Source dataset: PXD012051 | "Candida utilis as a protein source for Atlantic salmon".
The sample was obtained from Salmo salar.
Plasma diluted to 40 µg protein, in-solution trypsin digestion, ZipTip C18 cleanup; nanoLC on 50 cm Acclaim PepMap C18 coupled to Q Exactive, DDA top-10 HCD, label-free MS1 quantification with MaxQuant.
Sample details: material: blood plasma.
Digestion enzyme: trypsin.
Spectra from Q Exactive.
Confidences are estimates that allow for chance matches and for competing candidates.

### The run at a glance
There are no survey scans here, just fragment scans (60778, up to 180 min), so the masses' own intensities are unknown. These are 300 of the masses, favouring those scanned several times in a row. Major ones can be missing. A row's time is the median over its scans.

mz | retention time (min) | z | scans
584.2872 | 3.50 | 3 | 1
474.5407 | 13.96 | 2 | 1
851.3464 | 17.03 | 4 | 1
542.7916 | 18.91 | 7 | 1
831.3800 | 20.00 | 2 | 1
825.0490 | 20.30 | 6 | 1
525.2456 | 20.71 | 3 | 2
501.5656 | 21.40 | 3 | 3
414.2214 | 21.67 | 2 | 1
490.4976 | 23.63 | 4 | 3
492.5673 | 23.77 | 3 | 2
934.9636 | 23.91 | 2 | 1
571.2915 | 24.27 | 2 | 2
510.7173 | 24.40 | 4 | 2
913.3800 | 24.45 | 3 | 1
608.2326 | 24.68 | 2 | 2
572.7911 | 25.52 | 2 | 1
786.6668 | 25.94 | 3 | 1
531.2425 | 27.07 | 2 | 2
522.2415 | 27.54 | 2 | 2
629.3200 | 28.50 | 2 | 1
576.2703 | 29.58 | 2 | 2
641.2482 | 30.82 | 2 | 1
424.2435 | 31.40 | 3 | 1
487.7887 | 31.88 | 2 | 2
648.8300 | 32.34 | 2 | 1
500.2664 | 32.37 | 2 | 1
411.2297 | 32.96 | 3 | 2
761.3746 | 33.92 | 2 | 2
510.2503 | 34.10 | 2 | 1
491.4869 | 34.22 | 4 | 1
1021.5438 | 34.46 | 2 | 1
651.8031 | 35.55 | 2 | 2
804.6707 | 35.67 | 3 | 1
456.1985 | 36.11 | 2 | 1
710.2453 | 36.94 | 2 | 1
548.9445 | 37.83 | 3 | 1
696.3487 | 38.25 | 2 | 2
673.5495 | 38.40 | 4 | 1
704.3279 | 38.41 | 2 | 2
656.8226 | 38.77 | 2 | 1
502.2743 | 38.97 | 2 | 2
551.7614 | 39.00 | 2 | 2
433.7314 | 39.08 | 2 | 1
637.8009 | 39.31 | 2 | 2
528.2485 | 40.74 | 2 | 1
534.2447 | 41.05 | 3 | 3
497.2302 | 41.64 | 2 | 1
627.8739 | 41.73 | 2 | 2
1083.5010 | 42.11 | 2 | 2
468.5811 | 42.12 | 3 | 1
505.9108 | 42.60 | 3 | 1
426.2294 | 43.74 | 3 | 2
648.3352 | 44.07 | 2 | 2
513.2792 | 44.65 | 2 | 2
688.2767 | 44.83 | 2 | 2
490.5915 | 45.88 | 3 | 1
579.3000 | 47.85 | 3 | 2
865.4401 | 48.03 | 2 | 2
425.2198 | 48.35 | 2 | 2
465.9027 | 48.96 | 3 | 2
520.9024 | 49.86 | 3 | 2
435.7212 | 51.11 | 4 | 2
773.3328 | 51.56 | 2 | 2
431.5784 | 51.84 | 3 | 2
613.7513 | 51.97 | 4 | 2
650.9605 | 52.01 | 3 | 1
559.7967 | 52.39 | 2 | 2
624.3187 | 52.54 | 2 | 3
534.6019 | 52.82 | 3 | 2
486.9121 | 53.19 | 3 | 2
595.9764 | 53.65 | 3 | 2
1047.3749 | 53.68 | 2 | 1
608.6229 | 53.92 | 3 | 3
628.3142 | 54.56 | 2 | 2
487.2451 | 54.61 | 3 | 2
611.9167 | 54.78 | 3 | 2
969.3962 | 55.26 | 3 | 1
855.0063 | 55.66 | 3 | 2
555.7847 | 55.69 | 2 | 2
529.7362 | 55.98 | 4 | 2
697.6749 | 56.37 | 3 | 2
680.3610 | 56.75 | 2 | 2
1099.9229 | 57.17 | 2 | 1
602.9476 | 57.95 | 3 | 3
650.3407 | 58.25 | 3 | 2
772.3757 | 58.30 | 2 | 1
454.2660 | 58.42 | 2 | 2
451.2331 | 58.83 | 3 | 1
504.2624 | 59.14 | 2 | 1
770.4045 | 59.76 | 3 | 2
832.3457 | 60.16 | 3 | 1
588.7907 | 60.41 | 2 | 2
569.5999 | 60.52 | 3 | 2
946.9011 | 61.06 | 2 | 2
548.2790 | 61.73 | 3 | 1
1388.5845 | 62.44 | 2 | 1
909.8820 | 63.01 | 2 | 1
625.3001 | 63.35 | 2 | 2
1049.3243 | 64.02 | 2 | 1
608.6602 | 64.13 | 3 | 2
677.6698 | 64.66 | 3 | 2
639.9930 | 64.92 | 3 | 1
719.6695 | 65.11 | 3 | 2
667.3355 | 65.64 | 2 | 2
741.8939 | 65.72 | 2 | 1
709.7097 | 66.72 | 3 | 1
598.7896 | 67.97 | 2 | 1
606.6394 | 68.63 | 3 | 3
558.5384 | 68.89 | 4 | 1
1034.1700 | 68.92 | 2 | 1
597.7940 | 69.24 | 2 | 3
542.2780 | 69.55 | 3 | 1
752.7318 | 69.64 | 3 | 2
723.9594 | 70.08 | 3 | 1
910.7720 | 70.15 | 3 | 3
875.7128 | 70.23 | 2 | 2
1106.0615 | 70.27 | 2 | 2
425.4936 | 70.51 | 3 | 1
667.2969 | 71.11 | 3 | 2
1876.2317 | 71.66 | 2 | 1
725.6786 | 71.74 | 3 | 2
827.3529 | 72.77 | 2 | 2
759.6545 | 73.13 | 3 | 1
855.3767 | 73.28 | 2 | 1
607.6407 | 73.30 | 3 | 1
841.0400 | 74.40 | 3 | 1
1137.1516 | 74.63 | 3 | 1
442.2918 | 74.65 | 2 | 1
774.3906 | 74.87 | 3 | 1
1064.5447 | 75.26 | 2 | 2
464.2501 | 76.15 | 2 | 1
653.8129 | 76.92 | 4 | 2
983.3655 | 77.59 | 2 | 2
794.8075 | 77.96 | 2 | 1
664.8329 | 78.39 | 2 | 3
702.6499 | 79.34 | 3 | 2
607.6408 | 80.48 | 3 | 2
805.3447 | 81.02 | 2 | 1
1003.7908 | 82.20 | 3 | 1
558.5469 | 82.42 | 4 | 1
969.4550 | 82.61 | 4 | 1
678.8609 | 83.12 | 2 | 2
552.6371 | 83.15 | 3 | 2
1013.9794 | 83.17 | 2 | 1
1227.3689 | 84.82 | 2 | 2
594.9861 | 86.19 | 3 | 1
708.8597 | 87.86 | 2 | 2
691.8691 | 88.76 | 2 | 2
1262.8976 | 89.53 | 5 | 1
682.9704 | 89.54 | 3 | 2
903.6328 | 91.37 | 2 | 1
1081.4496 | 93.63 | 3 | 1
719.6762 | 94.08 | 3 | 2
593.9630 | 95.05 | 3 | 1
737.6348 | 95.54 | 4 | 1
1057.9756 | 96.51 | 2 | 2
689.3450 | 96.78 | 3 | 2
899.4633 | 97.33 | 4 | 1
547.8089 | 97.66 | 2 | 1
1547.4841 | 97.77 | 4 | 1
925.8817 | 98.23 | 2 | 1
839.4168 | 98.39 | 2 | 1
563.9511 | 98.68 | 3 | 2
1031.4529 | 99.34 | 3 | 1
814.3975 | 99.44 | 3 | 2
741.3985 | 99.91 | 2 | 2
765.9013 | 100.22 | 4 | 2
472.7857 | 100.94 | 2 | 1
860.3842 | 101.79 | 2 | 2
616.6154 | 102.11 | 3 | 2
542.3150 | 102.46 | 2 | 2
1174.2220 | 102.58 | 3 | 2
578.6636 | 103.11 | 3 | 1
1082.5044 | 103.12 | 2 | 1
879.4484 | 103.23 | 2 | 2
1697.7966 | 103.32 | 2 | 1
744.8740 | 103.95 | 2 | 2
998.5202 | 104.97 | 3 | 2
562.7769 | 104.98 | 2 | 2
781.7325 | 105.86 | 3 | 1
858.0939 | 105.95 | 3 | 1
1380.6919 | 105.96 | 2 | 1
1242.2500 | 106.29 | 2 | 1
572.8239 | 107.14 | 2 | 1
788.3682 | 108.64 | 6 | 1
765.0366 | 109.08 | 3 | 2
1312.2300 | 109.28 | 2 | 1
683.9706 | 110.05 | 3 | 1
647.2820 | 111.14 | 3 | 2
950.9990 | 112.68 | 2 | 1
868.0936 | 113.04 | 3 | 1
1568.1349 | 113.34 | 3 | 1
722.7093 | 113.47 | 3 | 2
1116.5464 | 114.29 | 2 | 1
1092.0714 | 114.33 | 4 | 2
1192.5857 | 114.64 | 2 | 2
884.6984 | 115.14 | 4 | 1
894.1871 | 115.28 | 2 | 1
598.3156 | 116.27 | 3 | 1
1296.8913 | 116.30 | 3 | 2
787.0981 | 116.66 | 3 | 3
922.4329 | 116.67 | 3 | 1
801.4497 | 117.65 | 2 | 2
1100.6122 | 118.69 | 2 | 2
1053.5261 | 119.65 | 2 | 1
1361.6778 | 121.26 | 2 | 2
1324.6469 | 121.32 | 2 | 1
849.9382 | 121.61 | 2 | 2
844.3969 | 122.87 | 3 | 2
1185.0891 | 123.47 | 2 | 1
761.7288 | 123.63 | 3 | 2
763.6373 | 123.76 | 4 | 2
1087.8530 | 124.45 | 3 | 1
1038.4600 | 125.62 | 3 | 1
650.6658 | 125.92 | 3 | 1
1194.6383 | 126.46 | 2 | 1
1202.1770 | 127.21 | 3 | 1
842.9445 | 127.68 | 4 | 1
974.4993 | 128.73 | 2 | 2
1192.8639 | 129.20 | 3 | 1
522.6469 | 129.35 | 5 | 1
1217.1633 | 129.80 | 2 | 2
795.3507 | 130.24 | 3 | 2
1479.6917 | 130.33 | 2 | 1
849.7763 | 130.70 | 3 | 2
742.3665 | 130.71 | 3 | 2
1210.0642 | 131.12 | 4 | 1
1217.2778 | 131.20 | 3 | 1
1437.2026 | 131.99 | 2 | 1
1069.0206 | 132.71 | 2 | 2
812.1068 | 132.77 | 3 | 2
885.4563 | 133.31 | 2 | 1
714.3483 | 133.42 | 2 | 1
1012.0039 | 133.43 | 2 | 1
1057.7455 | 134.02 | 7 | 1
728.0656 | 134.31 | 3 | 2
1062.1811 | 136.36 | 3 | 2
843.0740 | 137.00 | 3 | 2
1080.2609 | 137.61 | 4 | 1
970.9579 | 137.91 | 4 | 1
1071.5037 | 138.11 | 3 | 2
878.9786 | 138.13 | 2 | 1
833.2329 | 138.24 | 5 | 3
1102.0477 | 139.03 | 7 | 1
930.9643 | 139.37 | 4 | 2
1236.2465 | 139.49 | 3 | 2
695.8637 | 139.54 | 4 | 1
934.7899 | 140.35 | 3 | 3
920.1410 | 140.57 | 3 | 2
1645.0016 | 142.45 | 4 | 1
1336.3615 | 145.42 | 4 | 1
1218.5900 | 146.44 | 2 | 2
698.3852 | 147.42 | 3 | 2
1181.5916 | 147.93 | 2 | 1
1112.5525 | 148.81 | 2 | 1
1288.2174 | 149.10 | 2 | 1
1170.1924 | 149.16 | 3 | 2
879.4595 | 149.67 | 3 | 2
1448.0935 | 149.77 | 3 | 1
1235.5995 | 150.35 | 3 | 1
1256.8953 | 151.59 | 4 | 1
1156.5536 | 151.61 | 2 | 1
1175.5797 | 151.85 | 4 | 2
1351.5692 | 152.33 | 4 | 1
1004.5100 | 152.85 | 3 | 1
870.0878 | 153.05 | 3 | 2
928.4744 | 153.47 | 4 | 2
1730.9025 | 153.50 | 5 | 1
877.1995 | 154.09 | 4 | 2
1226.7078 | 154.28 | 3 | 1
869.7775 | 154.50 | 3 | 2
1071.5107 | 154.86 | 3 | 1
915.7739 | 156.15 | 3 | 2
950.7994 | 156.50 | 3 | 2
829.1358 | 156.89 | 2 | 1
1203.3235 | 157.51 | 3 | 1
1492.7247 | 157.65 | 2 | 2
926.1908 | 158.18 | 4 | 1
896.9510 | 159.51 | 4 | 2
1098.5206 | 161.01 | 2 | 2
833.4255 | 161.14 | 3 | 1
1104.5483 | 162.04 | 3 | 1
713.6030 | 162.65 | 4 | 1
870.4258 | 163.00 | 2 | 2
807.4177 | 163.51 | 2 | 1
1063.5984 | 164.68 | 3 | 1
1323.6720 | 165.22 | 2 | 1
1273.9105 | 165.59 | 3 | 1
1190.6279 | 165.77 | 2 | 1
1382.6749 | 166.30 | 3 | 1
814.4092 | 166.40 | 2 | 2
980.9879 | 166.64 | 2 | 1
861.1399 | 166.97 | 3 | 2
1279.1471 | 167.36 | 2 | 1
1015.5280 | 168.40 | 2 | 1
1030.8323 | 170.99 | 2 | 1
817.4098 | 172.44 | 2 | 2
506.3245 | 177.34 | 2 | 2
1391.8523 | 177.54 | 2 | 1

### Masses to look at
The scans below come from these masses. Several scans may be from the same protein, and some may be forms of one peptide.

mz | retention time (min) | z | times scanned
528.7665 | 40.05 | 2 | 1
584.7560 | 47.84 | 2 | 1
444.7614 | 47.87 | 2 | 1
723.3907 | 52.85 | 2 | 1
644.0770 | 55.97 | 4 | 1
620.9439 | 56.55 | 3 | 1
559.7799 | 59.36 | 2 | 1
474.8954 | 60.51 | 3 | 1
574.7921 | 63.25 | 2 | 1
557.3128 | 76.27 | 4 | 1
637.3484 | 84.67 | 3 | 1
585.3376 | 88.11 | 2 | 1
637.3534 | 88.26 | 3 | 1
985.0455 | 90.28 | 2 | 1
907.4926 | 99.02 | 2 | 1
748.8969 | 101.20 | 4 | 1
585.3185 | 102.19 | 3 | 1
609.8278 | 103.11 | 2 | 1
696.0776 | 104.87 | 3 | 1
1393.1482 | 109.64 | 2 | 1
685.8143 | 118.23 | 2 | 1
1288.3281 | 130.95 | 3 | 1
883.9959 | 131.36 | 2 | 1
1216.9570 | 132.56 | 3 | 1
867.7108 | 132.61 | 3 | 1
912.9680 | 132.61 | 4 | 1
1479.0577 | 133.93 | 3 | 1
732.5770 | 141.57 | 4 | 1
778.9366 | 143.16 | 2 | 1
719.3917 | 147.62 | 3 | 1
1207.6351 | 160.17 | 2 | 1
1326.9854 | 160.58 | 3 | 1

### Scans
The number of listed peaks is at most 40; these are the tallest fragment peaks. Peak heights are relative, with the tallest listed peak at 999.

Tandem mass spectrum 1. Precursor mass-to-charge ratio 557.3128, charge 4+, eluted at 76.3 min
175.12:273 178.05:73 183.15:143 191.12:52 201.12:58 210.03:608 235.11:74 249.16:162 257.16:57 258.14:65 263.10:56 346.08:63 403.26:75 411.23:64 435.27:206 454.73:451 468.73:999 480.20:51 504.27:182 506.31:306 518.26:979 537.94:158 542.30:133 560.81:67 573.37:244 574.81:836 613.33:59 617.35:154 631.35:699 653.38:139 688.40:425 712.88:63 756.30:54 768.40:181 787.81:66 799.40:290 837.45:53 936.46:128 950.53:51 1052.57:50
Proposed sequence: RVDLEEGHVIIYIDGLKQK at M+1 (tentative, 50%) / RVDLEEGHVIIYLDGLKQK at M+1 (tentative, 50%)
Mass alone cannot separate the I and L versions.
From: Alpha-2-macroglobulin isoform X1 (LOC106612540, A0ABM3FAX4)
Annotation (top candidate):
m/z 257.16: y2-H2O
m/z 258.14: y2-NH3
m/z 403.26: y3
m/z 468.73: b8²⁺
m/z 518.26: b9²⁺
m/z 573.37: y5
m/z 574.81: b10²⁺
m/z 613.33: b5
m/z 631.35: b11²⁺
m/z 688.40: y6
m/z 712.88: b12²⁺
m/z 799.40: b7
m/z 936.46: b8

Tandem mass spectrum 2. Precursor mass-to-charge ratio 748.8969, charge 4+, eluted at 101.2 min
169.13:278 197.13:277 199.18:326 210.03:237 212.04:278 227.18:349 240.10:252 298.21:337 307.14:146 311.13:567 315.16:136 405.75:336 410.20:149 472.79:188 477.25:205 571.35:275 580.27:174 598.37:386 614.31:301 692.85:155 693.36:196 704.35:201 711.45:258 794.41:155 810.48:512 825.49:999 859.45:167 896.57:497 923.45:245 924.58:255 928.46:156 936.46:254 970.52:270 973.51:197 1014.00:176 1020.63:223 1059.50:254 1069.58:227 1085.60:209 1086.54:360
Proposed sequence: RGIISALNVPVVEENNNIMNTVHGLC(cam)K at M+1 (good, 85%)
From: Apolipoprotein B-100 (apoba, A0A1S3SQ44)
Annotation:
m/z 307.14: y2
m/z 315.16: internal NTV
m/z 477.25: y4
m/z 598.37: b6
m/z 614.31: y5
m/z 711.45: b7
m/z 825.49: b8
m/z 928.46: y8
m/z 1059.50: y9

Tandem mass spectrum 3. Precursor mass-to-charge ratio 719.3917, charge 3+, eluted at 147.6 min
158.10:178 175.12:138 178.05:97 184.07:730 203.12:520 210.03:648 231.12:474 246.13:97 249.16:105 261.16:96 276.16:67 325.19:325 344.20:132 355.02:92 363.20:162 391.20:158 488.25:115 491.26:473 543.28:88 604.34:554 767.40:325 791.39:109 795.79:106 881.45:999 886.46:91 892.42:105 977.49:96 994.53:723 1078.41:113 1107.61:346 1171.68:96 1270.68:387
Proposed sequence: MVLFAPNIYILNYLQSTR (firm, 99%)
From: Alpha-2-macroglobulin isoform X1 (LOC106612540, A0ABM3FAX4)
Annotation:
m/z 175.12: y1
m/z 203.12: a2
m/z 231.12: b2
m/z 246.13: y4²⁺
m/z 261.16: internal LF
m/z 276.16: y2
m/z 325.19: internal PNI
m/z 344.20: b3
m/z 363.20: y3
m/z 391.20: internal NIY
m/z 488.25: internal PNIY
m/z 491.26: y4
m/z 604.34: y5
m/z 767.40: y6
m/z 881.45: y7
m/z 994.53: y8
m/z 1107.61: y9
m/z 1270.68: y10

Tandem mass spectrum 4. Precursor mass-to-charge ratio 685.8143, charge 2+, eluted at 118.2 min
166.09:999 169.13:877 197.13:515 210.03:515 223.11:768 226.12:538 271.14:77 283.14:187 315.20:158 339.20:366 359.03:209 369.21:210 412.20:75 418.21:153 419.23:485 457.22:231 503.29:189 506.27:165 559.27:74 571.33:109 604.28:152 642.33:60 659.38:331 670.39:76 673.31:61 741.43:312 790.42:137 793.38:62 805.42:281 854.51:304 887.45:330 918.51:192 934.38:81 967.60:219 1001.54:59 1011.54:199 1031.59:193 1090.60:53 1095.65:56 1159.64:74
Proposed sequence: WAAGAFC(cam)TSPVGF (firm, 99%)
From: Alpha-2-macroglobulin isoform X1 (LOC106612540, A0ABM3FAX4)
Annotation:
m/z 166.09: y1
m/z 223.11: y2
m/z 271.14: internal AAGA
m/z 419.23: y4
m/z 457.22: b5
m/z 506.27: y5
m/z 604.28: b6
m/z 934.38: b9-H2O

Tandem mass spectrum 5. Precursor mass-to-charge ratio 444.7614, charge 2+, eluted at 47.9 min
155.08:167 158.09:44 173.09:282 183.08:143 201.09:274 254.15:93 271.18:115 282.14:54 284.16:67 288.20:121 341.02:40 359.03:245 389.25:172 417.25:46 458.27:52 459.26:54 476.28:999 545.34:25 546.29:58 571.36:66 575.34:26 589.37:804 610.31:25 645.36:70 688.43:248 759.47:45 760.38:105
Proposed sequence: EAVLSTLR (firm, 99%)
From: Apolipoprotein B-100 (apoba, A0A1S3SQ44)
Annotation:
m/z 158.09: y1-NH3
m/z 173.09: a2
m/z 183.08: b2-H2O
m/z 201.09: b2
m/z 271.18: y2-NH3
m/z 282.14: b3-H2O
m/z 288.20: y2
m/z 389.25: y3
m/z 458.27: y4-H2O
m/z 459.26: y4-NH3
m/z 476.28: y4
m/z 571.36: y5-H2O
m/z 589.37: y5
m/z 688.43: y6
m/z 759.47: y7

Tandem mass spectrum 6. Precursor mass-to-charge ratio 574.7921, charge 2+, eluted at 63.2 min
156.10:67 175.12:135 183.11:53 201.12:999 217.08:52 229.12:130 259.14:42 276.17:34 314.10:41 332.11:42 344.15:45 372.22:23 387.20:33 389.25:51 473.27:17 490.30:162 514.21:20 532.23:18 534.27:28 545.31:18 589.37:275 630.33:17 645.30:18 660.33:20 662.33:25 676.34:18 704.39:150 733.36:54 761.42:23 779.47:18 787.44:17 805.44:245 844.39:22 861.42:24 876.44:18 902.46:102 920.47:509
Proposed sequence: DIDTDVTLTR (firm, 99%)
From: Apolipoprotein B-100 (apoba, A0A1S3SQ44)
Annotation:
m/z 175.12: y1
m/z 201.12: a2
m/z 217.08: internal DT
m/z 229.12: b2
m/z 259.14: y2-NH3
m/z 276.17: y2
m/z 314.10: internal DTD-H2O
m/z 332.11: internal DTD
m/z 344.15: b3
m/z 372.22: y3-NH3
m/z 389.25: y3
m/z 473.27: y4-NH3
m/z 490.30: y4
m/z 589.37: y5
m/z 704.39: y6
m/z 805.44: y7
m/z 902.46: y8-H2O
m/z 920.47: y8

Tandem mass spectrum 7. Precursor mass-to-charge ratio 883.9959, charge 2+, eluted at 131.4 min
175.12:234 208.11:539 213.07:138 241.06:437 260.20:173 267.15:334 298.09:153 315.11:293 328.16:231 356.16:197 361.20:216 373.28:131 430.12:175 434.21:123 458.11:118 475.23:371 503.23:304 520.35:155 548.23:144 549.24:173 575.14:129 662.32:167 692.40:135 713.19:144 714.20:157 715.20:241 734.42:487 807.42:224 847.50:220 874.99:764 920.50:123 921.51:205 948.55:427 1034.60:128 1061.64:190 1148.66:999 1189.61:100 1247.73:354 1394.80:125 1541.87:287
Proposed sequence: QPFFVSLTLPYSVIR (firm, 99%)
From: Alpha-2-macroglobulin isoform X1 (LOC106612540, A0ABM3FAX4)
Annotation:
m/z 175.12: y1
m/z 208.11: b2-H2O
m/z 356.16: b3-NH3
m/z 503.23: b4-NH3
m/z 734.42: y6
m/z 847.50: y7
m/z 874.99: precursor-H2O²⁺
m/z 948.55: y8
m/z 1061.64: y9
m/z 1148.66: y10
m/z 1247.73: y11
m/z 1394.80: y12
m/z 1541.87: y13

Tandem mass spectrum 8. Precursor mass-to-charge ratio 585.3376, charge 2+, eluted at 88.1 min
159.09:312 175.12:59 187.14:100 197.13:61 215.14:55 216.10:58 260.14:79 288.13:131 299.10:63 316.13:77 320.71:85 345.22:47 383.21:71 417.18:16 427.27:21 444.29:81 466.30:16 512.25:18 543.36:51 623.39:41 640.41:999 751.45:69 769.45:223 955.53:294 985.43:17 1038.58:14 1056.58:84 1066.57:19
Proposed sequence: ITWEPVVGIR (firm, 99%)
From: Apolipoprotein B-100 (apoba, A0A1S3SQ44)
Annotation:
m/z 159.09: imm W
m/z 175.12: y1
m/z 187.14: a2
m/z 197.13: b2-H2O
m/z 215.14: b2
m/z 260.14: internal TW-CO
m/z 288.13: internal TW
m/z 316.13: internal WE
m/z 320.71: y6²⁺
m/z 345.22: y3
m/z 383.21: b3-H2O
m/z 417.18: internal TWE
m/z 427.27: y4-NH3
m/z 444.29: y4
m/z 466.30: internal PVVGI
m/z 512.25: b4-H2O
m/z 543.36: y5
m/z 623.39: y6-NH3
m/z 640.41: y6
m/z 751.45: y7-H2O
m/z 769.45: y7
m/z 955.53: y8
m/z 1038.58: y9-H2O
m/z 1056.58: y9

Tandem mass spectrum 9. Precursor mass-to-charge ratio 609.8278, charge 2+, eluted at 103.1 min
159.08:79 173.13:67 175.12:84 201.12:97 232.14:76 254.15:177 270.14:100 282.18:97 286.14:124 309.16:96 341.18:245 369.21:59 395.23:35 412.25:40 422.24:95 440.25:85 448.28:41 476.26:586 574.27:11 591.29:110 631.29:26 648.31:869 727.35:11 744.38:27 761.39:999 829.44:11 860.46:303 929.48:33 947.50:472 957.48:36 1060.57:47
Proposed sequence: ASLSVLGDLMGR (firm, 99%)
From: Alpha-2-macroglobulin isoform X1 (LOC106612540, A0ABM3FAX4)
Annotation:
m/z 159.08: b2
m/z 173.13: internal SL-CO
m/z 175.12: y1
m/z 201.12: internal SL
m/z 232.14: y2
m/z 254.15: b3-H2O
m/z 286.14: internal LGD
m/z 341.18: b4-H2O
m/z 440.25: b5-H2O
m/z 476.26: y4
m/z 574.27: y5-NH3
m/z 591.29: y5
m/z 631.29: y6-NH3
m/z 648.31: y6
m/z 761.39: y7
m/z 860.46: y8
m/z 929.48: y9-H2O
m/z 947.50: y9
m/z 1060.57: y10

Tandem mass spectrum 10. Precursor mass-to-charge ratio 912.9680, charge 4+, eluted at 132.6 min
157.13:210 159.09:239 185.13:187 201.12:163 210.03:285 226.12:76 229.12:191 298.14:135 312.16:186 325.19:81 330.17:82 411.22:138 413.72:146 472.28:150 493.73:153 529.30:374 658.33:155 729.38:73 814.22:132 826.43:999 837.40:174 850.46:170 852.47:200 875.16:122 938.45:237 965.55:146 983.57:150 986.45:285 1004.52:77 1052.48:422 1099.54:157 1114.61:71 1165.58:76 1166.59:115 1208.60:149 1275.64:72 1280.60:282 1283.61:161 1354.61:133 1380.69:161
Proposed sequence: IDTVVQTLLVEAEGTQETVSHNALLC(cam)PAEGPVEK at M+1 (good, 85%)
From: Alpha-2-macroglobulin isoform X1 (LOC106612540, A0ABM3FAX4)
Annotation:
m/z 157.13: internal AL-CO
m/z 185.13: internal AL
m/z 201.12: a2
m/z 229.12: b2
m/z 298.14: internal PAE
m/z 312.16: b3-H2O
m/z 330.17: b3
m/z 411.22: b4-H2O
m/z 413.72: y8²⁺
m/z 472.28: y4
m/z 493.73: y9²⁺
m/z 529.30: y5
m/z 658.33: y6
m/z 729.38: y7
m/z 826.43: y8
m/z 852.47: b8-H2O
m/z 983.57: b9
m/z 986.45: y9
m/z 1099.54: y10
m/z 1283.61: y24²⁺

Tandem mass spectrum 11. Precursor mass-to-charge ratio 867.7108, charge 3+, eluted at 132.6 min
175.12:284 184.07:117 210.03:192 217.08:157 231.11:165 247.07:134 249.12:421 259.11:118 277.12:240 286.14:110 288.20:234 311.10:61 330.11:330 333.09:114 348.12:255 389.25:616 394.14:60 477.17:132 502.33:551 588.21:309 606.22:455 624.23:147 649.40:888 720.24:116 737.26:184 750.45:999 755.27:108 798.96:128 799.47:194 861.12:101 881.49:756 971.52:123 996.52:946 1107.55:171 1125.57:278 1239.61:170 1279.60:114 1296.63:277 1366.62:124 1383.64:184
Proposed sequence: EFMDTM(ox)LGDC(cam)SGNEDMTFLTLR at M+2 (good, 90%)
From: Apolipoprotein B-100 (apoba, A0A1S3SQ44)
Annotation:
m/z 175.12: y1
m/z 217.08: internal DT
m/z 247.07: internal MD
m/z 249.12: a2
m/z 259.11: b2-H2O
m/z 277.12: b2
m/z 286.14: internal LGD
m/z 288.20: y2
m/z 330.11: internal MDT-H2O
m/z 333.09: internal GDC(cam)
m/z 348.12: internal MDT
m/z 389.25: y3
m/z 394.14: internal FMD
m/z 502.33: y4
m/z 606.22: b5-H2O
m/z 624.23: b5
m/z 649.40: y5
m/z 750.45: y6
m/z 881.49: y7
m/z 996.52: y8
m/z 1107.55: y9-H2O
m/z 1125.57: y9
m/z 1239.61: y10
m/z 1279.60: y11-NH3
m/z 1296.63: y11
m/z 1366.62: y12-NH3
m/z 1383.64: y12

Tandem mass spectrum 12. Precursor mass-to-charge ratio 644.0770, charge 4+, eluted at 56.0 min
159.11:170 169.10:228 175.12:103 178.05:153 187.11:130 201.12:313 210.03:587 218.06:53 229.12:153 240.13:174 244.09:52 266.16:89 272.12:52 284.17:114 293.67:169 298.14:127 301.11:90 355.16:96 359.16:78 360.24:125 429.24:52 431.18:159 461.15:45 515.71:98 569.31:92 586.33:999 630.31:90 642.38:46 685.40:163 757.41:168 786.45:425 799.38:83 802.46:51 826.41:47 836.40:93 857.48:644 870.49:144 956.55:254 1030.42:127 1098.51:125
Proposed sequence: VSAEALKTEDLC(cam)GNEVATVPEKGR (good, 90%)
From: Alpha-2-macroglobulin isoform X1 (LOC106612540, A0ABM3FAX4)
Annotation:
m/z 159.11: a2
m/z 169.10: b2-H2O
m/z 175.12: y1
m/z 187.11: b2
m/z 201.12: internal TV
m/z 218.06: internal C(cam)G
m/z 229.12: internal DL
m/z 240.13: b3-H2O
m/z 244.09: internal NE
m/z 272.12: internal AEA
m/z 293.67: y5²⁺
m/z 301.11: internal GNE
m/z 359.16: internal SAEA
m/z 360.24: y3
m/z 429.24: y8²⁺
m/z 461.15: internal C(cam)GNE
m/z 569.31: y5-NH3
m/z 586.33: y5
m/z 685.40: y6
m/z 786.45: y7
m/z 857.48: y8
m/z 956.55: y9

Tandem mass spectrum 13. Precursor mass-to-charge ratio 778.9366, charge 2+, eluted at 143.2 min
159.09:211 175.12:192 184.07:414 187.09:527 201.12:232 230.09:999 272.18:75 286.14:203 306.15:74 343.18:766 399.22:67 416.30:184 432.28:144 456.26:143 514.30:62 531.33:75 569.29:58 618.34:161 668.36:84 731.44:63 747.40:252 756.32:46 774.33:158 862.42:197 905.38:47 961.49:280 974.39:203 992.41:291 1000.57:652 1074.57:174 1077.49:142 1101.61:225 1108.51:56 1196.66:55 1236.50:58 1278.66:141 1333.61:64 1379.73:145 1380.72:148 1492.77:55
Proposed sequence: (carb)-WILTPTALGEVSVK (good, 90%)
From: Alpha-2-macroglobulin isoform X1 (LOC106612540, A0ABM3FAX4)
Annotation:
m/z 159.09: imm W
m/z 230.09: b1
m/z 286.14: internal GEV
m/z 343.18: b2
m/z 399.22: internal LGEV
m/z 432.28: y4
m/z 456.26: b3
m/z 569.29: internal PTALGE
m/z 618.34: y6
m/z 1000.57: y10
m/z 1101.61: y11

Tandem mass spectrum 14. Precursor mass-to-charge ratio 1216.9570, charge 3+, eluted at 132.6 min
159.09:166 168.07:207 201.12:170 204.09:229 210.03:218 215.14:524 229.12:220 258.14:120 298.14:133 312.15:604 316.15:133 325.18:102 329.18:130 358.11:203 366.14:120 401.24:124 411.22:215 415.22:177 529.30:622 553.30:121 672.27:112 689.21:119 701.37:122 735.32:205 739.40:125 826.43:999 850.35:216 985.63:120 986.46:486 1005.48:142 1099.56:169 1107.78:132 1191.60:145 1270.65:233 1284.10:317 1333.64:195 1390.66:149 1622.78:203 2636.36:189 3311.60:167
Proposed sequence: IDTVVQTLLVEAEGTQETVSHN(deam)ALLC(cam)PAEGPVEK (tentative, 55%)
From: Alpha-2-macroglobulin isoform X1 (LOC106612540, A0ABM3FAX4), if the peptide is right
Annotation:
m/z 201.12: a2
m/z 215.14: internal TL
m/z 229.12: b2
m/z 258.14: y2-H2O
m/z 298.14: internal PAE
m/z 312.15: b3-H2O
m/z 316.15: internal DTV
m/z 329.18: internal VQT
m/z 411.22: b4-H2O
m/z 415.22: internal DTVV
m/z 529.30: y5
m/z 739.40: b7-H2O
m/z 826.43: y8
m/z 986.46: y9
m/z 1284.10: y24²⁺
m/z 1333.64: y25²⁺
m/z 1622.78: y15

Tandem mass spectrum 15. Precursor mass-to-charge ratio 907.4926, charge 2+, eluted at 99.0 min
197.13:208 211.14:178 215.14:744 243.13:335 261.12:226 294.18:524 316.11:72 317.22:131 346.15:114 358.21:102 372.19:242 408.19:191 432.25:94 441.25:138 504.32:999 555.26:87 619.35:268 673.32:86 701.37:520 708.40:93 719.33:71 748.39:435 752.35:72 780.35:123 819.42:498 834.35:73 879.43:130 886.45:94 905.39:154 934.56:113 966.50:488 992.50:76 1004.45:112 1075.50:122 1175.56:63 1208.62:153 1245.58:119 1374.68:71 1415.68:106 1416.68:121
Proposed sequence: VDLEEGHVIIYIDGLK at M+1 (tentative, 40%) / VDLEEGHVIIYLDGLK at M+1 (tentative, 40%)
Mass alone cannot separate the I and L versions.
From: Alpha-2-macroglobulin isoform X1 (LOC106612540, A0ABM3FAX4)
Annotation (top candidate):
m/z 317.22: y3
m/z 432.25: y4
m/z 708.40: y6
m/z 752.35: a7
m/z 780.35: b7
m/z 879.43: b8
m/z 934.56: y8
m/z 992.50: b9

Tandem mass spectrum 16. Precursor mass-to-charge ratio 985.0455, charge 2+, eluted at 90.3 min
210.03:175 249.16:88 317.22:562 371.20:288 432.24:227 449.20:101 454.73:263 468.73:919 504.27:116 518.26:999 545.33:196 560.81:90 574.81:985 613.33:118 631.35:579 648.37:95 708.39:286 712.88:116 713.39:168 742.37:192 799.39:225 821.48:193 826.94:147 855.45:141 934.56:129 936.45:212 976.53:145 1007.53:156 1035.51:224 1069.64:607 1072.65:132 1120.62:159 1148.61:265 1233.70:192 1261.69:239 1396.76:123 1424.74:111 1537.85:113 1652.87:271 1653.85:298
Proposed sequence: RVDLEEGHVIIYIDGLK (tentative, 50%) / RVDLEEGHVIIYLDGLK (tentative, 50%)
Mass alone cannot separate the I and L versions.
From: Alpha-2-macroglobulin isoform X1 (LOC106612540, A0ABM3FAX4)
Annotation (top candidate):
m/z 317.22: y3
m/z 371.20: b3
m/z 432.24: y4
m/z 449.20: internal YIDG
m/z 468.73: b8²⁺
m/z 518.26: b9²⁺
m/z 545.33: y5
m/z 574.81: b10²⁺
m/z 613.33: b5
m/z 631.35: b11²⁺
m/z 708.39: y6
m/z 712.88: b12²⁺
m/z 713.39: b12²⁺ isotope
m/z 742.37: b6
m/z 799.39: b7
m/z 821.48: y7
m/z 826.94: b14²⁺
m/z 855.45: b15²⁺
m/z 934.56: y8
m/z 936.45: b8
m/z 976.53: precursor-NH3²⁺
m/z 1007.53: a9
m/z 1035.51: b9
m/z 1120.62: a10
m/z 1148.61: b10
m/z 1233.70: a11
m/z 1261.69: b11
m/z 1396.76: a12
m/z 1424.74: b12
m/z 1537.85: b13
m/z 1652.87: b14

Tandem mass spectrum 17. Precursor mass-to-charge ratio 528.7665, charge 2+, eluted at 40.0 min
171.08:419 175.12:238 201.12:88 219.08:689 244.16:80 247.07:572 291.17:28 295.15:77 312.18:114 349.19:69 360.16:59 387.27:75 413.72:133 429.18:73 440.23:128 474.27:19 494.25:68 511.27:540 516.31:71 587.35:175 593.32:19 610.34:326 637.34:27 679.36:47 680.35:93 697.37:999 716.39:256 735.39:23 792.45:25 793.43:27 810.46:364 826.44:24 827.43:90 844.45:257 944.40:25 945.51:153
Proposed sequence: DMLSVAQHR (firm, 99%)
From: Apolipoprotein B-100 (apoba, A0A1S3SQ44)
Annotation:
m/z 175.12: y1
m/z 201.12: internal LS
m/z 219.08: a2
m/z 247.07: b2
m/z 295.15: y2-NH3
m/z 312.18: y2
m/z 349.19: y6²⁺
m/z 360.16: b3
m/z 429.18: b4-H2O
m/z 440.23: y3
m/z 494.25: y4-NH3
m/z 511.27: y4
m/z 593.32: y5-NH3
m/z 610.34: y5
m/z 679.36: y6-H2O
m/z 680.35: y6-NH3
m/z 697.37: y6
m/z 792.45: y7-H2O
m/z 793.43: y7-NH3
m/z 810.46: y7

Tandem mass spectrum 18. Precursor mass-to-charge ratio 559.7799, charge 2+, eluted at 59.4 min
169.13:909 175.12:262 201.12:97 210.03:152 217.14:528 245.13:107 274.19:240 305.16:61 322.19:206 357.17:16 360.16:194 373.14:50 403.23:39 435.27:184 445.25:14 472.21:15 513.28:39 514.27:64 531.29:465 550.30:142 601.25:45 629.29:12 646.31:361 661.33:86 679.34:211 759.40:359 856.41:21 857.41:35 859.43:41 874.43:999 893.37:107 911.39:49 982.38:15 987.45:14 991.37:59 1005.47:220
Proposed sequence: LMDIDQEVR (firm, 99%)
From: Apolipoprotein B-100 (apoba, A0A1S3SQ44)
Annotation:
m/z 175.12: y1
m/z 217.14: a2
m/z 245.13: b2
m/z 274.19: y2
m/z 357.17: internal IDQ
m/z 360.16: b3
m/z 373.14: internal DQE
m/z 403.23: y3
m/z 513.28: y4-H2O
m/z 531.29: y4
m/z 629.29: y5-NH3
m/z 646.31: y5
m/z 759.40: y6
m/z 856.41: y7-H2O
m/z 874.43: y7
m/z 987.45: y8-H2O
m/z 1005.47: y8

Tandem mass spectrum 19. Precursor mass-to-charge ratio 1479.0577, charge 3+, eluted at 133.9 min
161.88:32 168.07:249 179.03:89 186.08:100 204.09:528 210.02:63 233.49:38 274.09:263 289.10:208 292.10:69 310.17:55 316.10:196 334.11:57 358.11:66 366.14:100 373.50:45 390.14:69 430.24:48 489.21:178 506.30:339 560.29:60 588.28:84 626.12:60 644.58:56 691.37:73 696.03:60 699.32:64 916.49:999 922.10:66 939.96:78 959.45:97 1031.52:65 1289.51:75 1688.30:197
Proposed sequence: VTC(cam)QVELEVPQEC(cam)SFVLHTADC(cam)ALSEVSVIDPQGQPVYK at M+3 (speculative, 30%) / VTC(cam)QVELEVPQ(deam)EC(cam)SFVLHTADC(cam)ALSEVSVIDPQGQPVYK at M+2 (speculative, 30%)
A deamidated peptide is hard to tell from a heavier isotope of the unmodified one.
From: Apolipoprotein B-100 (apoba, A0A1S3SQ44), if the peptide is right
Annotation (top candidate):
m/z 289.10: internal C(cam)Q
m/z 310.17: y2
m/z 390.14: internal TC(cam)Q
m/z 489.21: b4
m/z 506.30: y4
m/z 560.29: a5
m/z 588.28: b5
m/z 691.37: y6
m/z 699.32: b6-H2O
m/z 916.49: y8
m/z 959.45: b8
m/z 1031.52: y9

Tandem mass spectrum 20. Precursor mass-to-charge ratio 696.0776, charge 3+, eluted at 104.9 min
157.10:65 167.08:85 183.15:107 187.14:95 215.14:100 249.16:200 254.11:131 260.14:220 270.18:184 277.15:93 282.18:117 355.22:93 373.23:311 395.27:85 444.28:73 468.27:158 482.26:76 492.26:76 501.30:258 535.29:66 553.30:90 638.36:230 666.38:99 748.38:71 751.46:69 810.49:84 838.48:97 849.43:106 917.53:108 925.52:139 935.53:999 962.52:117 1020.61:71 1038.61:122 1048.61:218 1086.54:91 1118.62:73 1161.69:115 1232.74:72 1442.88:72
Proposed sequence: MKLPSSPLALLPSLHGPLSK (firm, 99%)
From: Apolipoprotein B-100 (apoba, A0A1S3SQ44)
Annotation:
m/z 260.14: b2
m/z 282.18: internal PLA
m/z 355.22: b3-H2O
m/z 373.23: b3
m/z 395.27: internal PLAL
m/z 444.28: y4
m/z 468.27: y9²⁺
m/z 492.26: internal PSLHG
m/z 501.30: y5
m/z 553.30: internal PSSPLA
m/z 638.36: y6
m/z 838.48: y8
m/z 925.52: b9
m/z 935.53: y9
m/z 1038.61: b10
m/z 1048.61: y10
m/z 1161.69: y11
m/z 1232.74: y12
m/z 1442.88: y14

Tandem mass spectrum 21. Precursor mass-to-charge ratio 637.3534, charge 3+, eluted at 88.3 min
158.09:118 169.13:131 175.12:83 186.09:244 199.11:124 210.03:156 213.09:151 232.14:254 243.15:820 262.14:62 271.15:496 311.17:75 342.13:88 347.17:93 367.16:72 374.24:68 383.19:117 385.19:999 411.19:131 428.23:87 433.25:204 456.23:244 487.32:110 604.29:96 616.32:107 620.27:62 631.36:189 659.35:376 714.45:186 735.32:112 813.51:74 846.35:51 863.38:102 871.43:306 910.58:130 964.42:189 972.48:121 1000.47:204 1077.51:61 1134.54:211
Proposed sequence: RLYPEPDEPVNILNIK (firm, 99%)
From: Apolipoprotein B-100 (apoba, A0A1S3SQ44)
Annotation:
m/z 311.17: internal PVN
m/z 342.13: internal EPD
m/z 374.24: y3
m/z 433.25: b3
m/z 487.32: y4
m/z 631.36: a5
m/z 659.35: b5
m/z 714.45: y6
m/z 813.51: y7
m/z 871.43: b7
m/z 910.58: y8
m/z 972.48: a8
m/z 1000.47: b8

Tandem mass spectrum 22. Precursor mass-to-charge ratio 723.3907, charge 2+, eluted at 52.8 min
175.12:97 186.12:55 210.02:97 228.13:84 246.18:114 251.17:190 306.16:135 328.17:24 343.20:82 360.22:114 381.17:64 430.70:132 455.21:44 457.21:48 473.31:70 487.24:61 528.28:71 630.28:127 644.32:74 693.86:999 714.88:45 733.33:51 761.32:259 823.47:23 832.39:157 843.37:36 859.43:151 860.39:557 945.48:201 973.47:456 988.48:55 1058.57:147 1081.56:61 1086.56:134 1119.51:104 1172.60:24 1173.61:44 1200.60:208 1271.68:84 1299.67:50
Proposed sequence: REETNMVIINVK (firm, 99%)
From: Alpha-2-macroglobulin isoform X1 (LOC106612540, A0ABM3FAX4)
Annotation:
m/z 228.13: internal IN
m/z 246.18: y2
m/z 343.20: y3-NH3
m/z 360.22: y3
m/z 381.17: b6²⁺
m/z 430.70: b7²⁺
m/z 473.31: y4
m/z 487.24: b8²⁺
m/z 630.28: b5
m/z 714.88: precursor-NH3²⁺
m/z 733.33: a6
m/z 761.32: b6
m/z 832.39: a7
m/z 843.37: b7-NH3
m/z 860.39: b7
m/z 945.48: a8
m/z 973.47: b8
m/z 1058.57: a9
m/z 1086.56: b9
m/z 1172.60: a10
m/z 1200.60: b10
m/z 1299.67: b11

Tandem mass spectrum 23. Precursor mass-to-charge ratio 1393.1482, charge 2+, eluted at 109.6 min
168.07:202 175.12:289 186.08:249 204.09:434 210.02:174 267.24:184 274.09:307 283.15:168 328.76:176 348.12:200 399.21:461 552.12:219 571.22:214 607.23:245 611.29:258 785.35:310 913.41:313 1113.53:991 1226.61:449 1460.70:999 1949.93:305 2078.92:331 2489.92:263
Proposed sequence: TMDSTAVEGDAFVYALSLQSSPDSHR at M+1 (good, 90%)
From: Apolipoprotein B-100 (apoba, A0A1S3SQ44)
Annotation:
m/z 175.12: y1
m/z 348.12: b3
m/z 399.21: y3
m/z 607.23: b6
m/z 611.29: y5
m/z 785.35: y7
m/z 913.41: y8
m/z 1113.53: y10
m/z 1226.61: y11
m/z 1460.70: y13
m/z 1949.93: y18

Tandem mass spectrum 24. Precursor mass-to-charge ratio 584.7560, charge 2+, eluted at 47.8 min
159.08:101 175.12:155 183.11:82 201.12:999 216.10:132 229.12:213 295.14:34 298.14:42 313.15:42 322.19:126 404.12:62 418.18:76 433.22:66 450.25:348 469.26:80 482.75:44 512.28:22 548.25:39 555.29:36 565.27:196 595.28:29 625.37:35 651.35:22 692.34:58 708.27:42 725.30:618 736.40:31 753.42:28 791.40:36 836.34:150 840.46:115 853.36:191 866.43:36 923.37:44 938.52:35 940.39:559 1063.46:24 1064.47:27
Proposed sequence: DLSQC(cam)DQFR (firm, 99%)
From: Apolipoprotein B-100 (apoba, A0A1S3SQ44)
Annotation:
m/z 175.12: y1
m/z 201.12: a2
m/z 216.10: internal SQ
m/z 229.12: b2
m/z 298.14: b3-H2O
m/z 322.19: y2
m/z 404.12: internal QC(cam)D
m/z 418.18: y6-H2O²⁺
m/z 433.22: y3-NH3
m/z 450.25: y3
m/z 548.25: y4-NH3
m/z 565.27: y4
m/z 708.27: y5-NH3
m/z 725.30: y5
m/z 836.34: y6-NH3
m/z 853.36: y6
m/z 923.37: y7-NH3
m/z 940.39: y7

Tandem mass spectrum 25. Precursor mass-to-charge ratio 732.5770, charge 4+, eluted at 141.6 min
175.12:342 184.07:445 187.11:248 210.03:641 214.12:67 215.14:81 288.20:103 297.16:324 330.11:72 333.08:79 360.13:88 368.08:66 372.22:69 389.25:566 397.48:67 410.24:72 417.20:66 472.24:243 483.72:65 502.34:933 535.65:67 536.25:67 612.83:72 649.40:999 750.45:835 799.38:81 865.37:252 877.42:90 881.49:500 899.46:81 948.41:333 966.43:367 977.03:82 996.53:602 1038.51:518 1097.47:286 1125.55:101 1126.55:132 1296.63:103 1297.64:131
Proposed sequence: DVKEFMDTMLGDC(cam)SGNEDMTFLTLR at M+2 (firm, 98%)
From: Apolipoprotein B-100 (apoba, A0A1S3SQ44)
Annotation:
m/z 175.12: y1
m/z 187.11: a2
m/z 215.14: internal LT
m/z 288.20: y2
m/z 333.08: internal GDC(cam)
m/z 372.22: y3-NH3
m/z 389.25: y3
m/z 472.24: b4
m/z 483.72: b8²⁺
m/z 502.34: y4
m/z 536.25: internal KEFM
m/z 649.40: y5
m/z 750.45: y6
m/z 865.37: b7
m/z 881.49: y7
m/z 948.41: b8-H2O
m/z 966.43: b8
m/z 996.53: y8
m/z 1097.47: b9
m/z 1125.55: y9
m/z 1126.55: y9 isotope
m/z 1296.63: y11

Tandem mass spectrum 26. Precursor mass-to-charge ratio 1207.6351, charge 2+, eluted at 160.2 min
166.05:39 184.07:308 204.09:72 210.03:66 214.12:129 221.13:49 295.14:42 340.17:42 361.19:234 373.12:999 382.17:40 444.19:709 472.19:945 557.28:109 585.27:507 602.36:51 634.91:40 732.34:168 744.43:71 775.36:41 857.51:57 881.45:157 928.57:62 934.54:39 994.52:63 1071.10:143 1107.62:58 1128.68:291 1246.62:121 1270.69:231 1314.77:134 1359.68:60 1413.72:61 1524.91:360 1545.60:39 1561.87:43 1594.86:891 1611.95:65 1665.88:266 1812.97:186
Against scan 3, this peptide measures about 258.10 Da heavier. Recurring here: scan 3's y7, y8, y9 and y10.
Proposed sequence: QNM(ox)VLFAPNIYILNYLQSTR (good, 90%)
From: Alpha-2-macroglobulin isoform X1 (LOC106612540, A0ABM3FAX4)
Annotation:
m/z 373.12: b3-NH3
m/z 472.19: b4-NH3
m/z 585.27: b5-NH3
m/z 732.34: b6-NH3
m/z 881.45: y7
m/z 994.52: y8
m/z 1107.62: y9
m/z 1270.69: y10
m/z 1594.86: y13
m/z 1665.88: y14
m/z 1812.97: y15

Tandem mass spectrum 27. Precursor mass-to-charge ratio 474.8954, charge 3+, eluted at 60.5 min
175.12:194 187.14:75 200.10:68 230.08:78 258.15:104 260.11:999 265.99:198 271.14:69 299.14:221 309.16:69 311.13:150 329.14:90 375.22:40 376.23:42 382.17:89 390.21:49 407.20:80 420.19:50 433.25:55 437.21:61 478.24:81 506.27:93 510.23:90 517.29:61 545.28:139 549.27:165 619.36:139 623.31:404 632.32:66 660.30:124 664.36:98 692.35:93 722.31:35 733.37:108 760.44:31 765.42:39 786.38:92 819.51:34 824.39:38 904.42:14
Proposed sequence: QAAGAEAFQAAMEK (good, 90%)
From: Apolipoprotein B-100 (apoba, A0A1S3SQ44)
Annotation:
m/z 200.10: b2
m/z 258.15: y2-H2O
m/z 271.14: b3
m/z 311.13: b4-NH3
m/z 329.14: internal AGAE
m/z 382.17: b5-NH3
m/z 407.20: y3
m/z 478.24: y4
m/z 510.23: b6-H2O
m/z 549.27: y5
m/z 660.30: y6-NH3
m/z 824.39: y7
Likely co-fragmented peptide: TRTWFTEQLDK (3+, m/z 475.58): y3 375.22, b4 545.28, y5 632.32, b5 692.35, y6 733.37

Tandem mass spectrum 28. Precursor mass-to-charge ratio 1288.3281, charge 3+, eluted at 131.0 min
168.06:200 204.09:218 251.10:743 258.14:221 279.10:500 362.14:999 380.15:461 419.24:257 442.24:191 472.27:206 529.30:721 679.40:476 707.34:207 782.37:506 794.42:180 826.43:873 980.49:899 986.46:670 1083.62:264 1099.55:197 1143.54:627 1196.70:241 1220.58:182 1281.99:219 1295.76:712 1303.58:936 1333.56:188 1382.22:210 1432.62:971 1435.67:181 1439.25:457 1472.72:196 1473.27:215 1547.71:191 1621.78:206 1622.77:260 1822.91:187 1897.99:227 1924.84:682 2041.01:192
Proposed sequence: GRIDTVVQTLLVEAEGTQETVSHN(deam)ALLC(cam)PAEGPVEK at M+1 (fair, 75%) / GRIDTVVQTLLVEAEGTQETVSHNALLC(cam)PAEGPVEK at M+2 (speculative, 10%)
A deamidated peptide is hard to tell from a heavier isotope of the unmodified one.
From: Alpha-2-macroglobulin isoform X1 (LOC106612540, A0ABM3FAX4)
Annotation (top candidate):
m/z 258.14: y2-H2O
m/z 442.24: b4
m/z 472.27: y4
m/z 529.30: y5
m/z 826.43: y8
m/z 986.46: y9
m/z 1083.62: b10
m/z 1099.55: y10
m/z 1196.70: b11
m/z 1281.99: precursor-H2O³⁺
m/z 1295.76: b12
m/z 1382.22: b26²⁺
m/z 1622.77: y15
m/z 1822.91: y17

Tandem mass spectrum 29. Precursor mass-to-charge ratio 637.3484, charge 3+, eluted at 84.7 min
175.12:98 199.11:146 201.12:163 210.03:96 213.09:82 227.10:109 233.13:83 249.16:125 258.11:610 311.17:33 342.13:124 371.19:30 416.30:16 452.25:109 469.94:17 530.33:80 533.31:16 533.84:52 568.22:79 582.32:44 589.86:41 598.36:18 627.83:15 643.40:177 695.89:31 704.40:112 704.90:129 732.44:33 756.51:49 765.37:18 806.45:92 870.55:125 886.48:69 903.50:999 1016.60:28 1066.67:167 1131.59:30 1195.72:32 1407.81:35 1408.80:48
Proposed sequence: LYPEPDEPVNILNIKR (firm, 99%)
From: Apolipoprotein B-100 (apoba, A0A1S3SQ44)
Annotation:
m/z 175.12: y1
m/z 249.16: a2
m/z 311.17: internal PVN
m/z 342.13: internal EPD
m/z 416.30: y3
m/z 533.84: y9²⁺
m/z 568.22: internal PEPDE
m/z 598.36: y10²⁺
m/z 695.89: y12-NH3²⁺
m/z 704.40: y12²⁺
m/z 704.90: y12²⁺ isotope
m/z 756.51: y6
m/z 870.55: y7
m/z 1066.67: y9
m/z 1195.72: y10
m/z 1407.81: y12

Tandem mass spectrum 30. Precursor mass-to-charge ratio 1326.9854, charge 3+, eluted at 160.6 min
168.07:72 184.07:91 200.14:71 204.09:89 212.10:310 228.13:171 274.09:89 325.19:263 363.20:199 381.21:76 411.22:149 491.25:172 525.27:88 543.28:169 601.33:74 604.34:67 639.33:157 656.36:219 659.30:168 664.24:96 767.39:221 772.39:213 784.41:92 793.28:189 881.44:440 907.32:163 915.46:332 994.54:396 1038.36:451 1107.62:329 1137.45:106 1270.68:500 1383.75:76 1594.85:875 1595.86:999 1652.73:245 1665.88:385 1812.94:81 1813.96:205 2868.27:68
Proposed sequence: NLDSLLQMPYGC(cam)GEQNMVLFAPNIYILNYLQSTR at M+3 (tentative, 55%) / NLDSLLQMPYGC(cam)GEQN(deam)MVLFAPNIYILNYLQSTR at M+2 (speculative, 35%) / NLDSLLQMPYGC(cam)GEQ(deam)NMVLFAPNIYILNYLQSTR at M+2 (speculative, 10%)
A deamidated peptide is hard to tell from a heavier isotope of the unmodified one.
From: Alpha-2-macroglobulin isoform X1 (LOC106612540, A0ABM3FAX4)
Annotation (top candidate):
m/z 200.14: a2
m/z 212.10: internal PN
m/z 228.13: b2
m/z 325.19: internal PNI
m/z 363.20: y3
m/z 491.25: y4
m/z 525.27: b5-H2O
m/z 543.28: b5
m/z 601.33: internal PNIYI
m/z 604.34: y5
m/z 639.33: b6-NH3
m/z 656.36: b6
m/z 664.24: internal PYGC(cam)GE
m/z 767.39: y6
m/z 784.41: b7
m/z 881.44: y7
m/z 915.46: b8
m/z 994.54: y8
m/z 1107.62: y9
m/z 1270.68: y10
m/z 1383.75: y11
m/z 1594.85: y13
m/z 1595.86: y13 isotope
m/z 1665.88: y14
m/z 1812.94: y15
m/z 1813.96: y15 isotope

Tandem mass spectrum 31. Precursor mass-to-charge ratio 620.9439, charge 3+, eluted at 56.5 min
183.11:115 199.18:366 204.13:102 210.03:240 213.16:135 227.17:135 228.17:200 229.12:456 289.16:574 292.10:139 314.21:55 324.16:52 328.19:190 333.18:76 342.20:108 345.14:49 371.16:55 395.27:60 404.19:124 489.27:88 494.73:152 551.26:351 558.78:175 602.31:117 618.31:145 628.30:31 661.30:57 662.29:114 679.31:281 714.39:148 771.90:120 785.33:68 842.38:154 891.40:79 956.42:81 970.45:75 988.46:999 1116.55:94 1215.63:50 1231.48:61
Proposed sequence: LISSTQDC(cam)NYQFDNR (firm, 99%)
From: Apolipoprotein B-100 (apoba, A0A1S3SQ44)
Annotation:
m/z 199.18: a2
m/z 227.17: b2
m/z 289.16: y2
m/z 314.21: b3
m/z 345.14: internal TQD
m/z 404.19: y3
m/z 551.26: y4
m/z 661.30: y5-H2O
m/z 662.29: y5-NH3
m/z 679.31: y5
m/z 842.38: y6
m/z 956.42: y7
m/z 1231.48: y9

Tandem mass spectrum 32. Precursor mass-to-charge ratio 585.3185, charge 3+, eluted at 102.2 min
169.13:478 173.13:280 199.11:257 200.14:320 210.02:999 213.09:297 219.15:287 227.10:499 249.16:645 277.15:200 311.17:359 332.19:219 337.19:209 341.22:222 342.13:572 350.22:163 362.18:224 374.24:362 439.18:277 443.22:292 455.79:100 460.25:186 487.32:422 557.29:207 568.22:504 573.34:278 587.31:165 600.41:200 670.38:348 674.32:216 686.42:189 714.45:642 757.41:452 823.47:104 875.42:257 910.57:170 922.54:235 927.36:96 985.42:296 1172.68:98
Relative to scan 29, this peptide measures about 156.09 Da lighter. Shifted by that mass, divided by the ion's charge: that scan's y6 to 600.41 (y5 here), y7 to 714.45 (y6 here), y9 to 910.57 (y8 here), y9²⁺ to 455.79 (y8²⁺ here).
Proposed sequence: LYPEPDEPVNILNIK (good, 90%)
From: Apolipoprotein B-100 (apoba, A0A1S3SQ44)
Annotation:
m/z 249.16: a2
m/z 277.15: b2
m/z 311.17: internal PVN
m/z 341.22: internal NIL
m/z 342.13: internal EPD
m/z 374.24: y3
m/z 439.18: internal PEPD
m/z 455.79: y8²⁺
m/z 487.32: y4
m/z 568.22: internal PEPDE
m/z 600.41: y5
m/z 714.45: y6
m/z 910.57: y8

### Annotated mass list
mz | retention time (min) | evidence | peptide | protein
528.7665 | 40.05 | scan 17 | DMLSVAQHR | apoba
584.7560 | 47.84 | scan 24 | DLSQC(cam)DQFR | apoba
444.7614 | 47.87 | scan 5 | EAVLSTLR | apoba
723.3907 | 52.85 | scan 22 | REETNMVIINVK | Alpha-2-macroglobulin isoform X1 (A0ABM3FAX4)
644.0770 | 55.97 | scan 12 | VSAEALKTEDLC(cam)GNEVATVPEKGR | Alpha-2-macroglobulin isoform X1 (A0ABM3FAX4)
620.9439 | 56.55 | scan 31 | LISSTQDC(cam)NYQFDNR | apoba
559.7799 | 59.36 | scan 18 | LMDIDQEVR | apoba
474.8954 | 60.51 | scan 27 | QAAGAEAFQAAMEK | apoba
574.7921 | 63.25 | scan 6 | DIDTDVTLTR | apoba
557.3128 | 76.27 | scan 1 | RVDLEEGHVIIYIDGLKQK at M+1 (I or L uncertain) | Alpha-2-macroglobulin isoform X1 (A0ABM3FAX4)
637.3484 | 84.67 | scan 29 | LYPEPDEPVNILNIKR | apoba
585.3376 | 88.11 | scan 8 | ITWEPVVGIR | apoba
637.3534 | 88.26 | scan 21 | RLYPEPDEPVNILNIK | apoba
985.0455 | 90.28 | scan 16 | RVDLEEGHVIIYIDGLK (I or L uncertain) | Alpha-2-macroglobulin isoform X1 (A0ABM3FAX4)
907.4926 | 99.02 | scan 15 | VDLEEGHVIIYIDGLK at M+1 (I or L uncertain) | Alpha-2-macroglobulin isoform X1 (A0ABM3FAX4)
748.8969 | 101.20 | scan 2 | RGIISALNVPVVEENNNIMNTVHGLC(cam)K at M+1 | apoba
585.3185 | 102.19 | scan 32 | LYPEPDEPVNILNIK | apoba
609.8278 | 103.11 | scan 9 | ASLSVLGDLMGR | Alpha-2-macroglobulin isoform X1 (A0ABM3FAX4)
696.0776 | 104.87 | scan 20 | MKLPSSPLALLPSLHGPLSK | apoba
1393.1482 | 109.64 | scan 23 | TMDSTAVEGDAFVYALSLQSSPDSHR at M+1 | apoba
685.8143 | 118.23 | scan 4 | WAAGAFC(cam)TSPVGF | Alpha-2-macroglobulin isoform X1 (A0ABM3FAX4)
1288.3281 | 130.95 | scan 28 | GRIDTVVQTLLVEAEGTQETVSHN(deam)ALLC(cam)PAEGPVEK at M+1 (uncertain) | Alpha-2-macroglobulin isoform X1 (A0ABM3FAX4)
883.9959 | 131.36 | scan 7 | QPFFVSLTLPYSVIR | Alpha-2-macroglobulin isoform X1 (A0ABM3FAX4)
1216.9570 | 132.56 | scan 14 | IDTVVQTLLVEAEGTQETVSHN(deam)ALLC(cam)PAEGPVEK (uncertain) | Alpha-2-macroglobulin isoform X1 (A0ABM3FAX4), if the peptide is right
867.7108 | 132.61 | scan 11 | EFMDTM(ox)LGDC(cam)SGNEDMTFLTLR at M+2 | apoba
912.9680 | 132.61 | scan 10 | IDTVVQTLLVEAEGTQETVSHNALLC(cam)PAEGPVEK at M+1 | Alpha-2-macroglobulin isoform X1 (A0ABM3FAX4)
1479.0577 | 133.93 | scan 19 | VTC(cam)QVELEVPQEC(cam)SFVLHTADC(cam)ALSEVSVIDPQGQPVYK at M+3 (only a guess) | apoba, if the peptide is right
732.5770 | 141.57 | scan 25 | DVKEFMDTMLGDC(cam)SGNEDMTFLTLR at M+2 | apoba
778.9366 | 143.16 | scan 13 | (carb)-WILTPTALGEVSVK | Alpha-2-macroglobulin isoform X1 (A0ABM3FAX4)
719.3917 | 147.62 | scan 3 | MVLFAPNIYILNYLQSTR | Alpha-2-macroglobulin isoform X1 (A0ABM3FAX4)
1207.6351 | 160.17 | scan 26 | QNM(ox)VLFAPNIYILNYLQSTR | Alpha-2-macroglobulin isoform X1 (A0ABM3FAX4)
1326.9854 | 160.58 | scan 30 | NLDSLLQMPYGC(cam)GEQNMVLFAPNIYILNYLQSTR at M+3 (uncertain) | Alpha-2-macroglobulin isoform X1 (A0ABM3FAX4)

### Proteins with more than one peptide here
- Scans 1, 3, 4, 7, 9, 10, 12, 13, 15, 16, 22, 26, 28 and 30: 14 peptides of Alpha-2-macroglobulin isoform X1 (LOC106612540, A0ABM3FAX4). These scans cover residues 805-817, 829-843, 897-968, 985-996, 1000-1033, 1392-1403 and 1426-1444 of its 1496 residues. Scan 14 may belong here too.
- Scans 2, 5, 6, 8, 11, 17, 18, 20, 21, 23, 24, 25, 27, 29, 31 and 32: 16 peptides of Apolipoprotein B-100 (apoba, A0A1S3SQ44). These scans cover residues 107-120, 125-176, 186-204, 206-240, 311-318, 388-413, 416-424, 451-475 and 520-528 of its 4369 residues. Scan 19 may belong here too.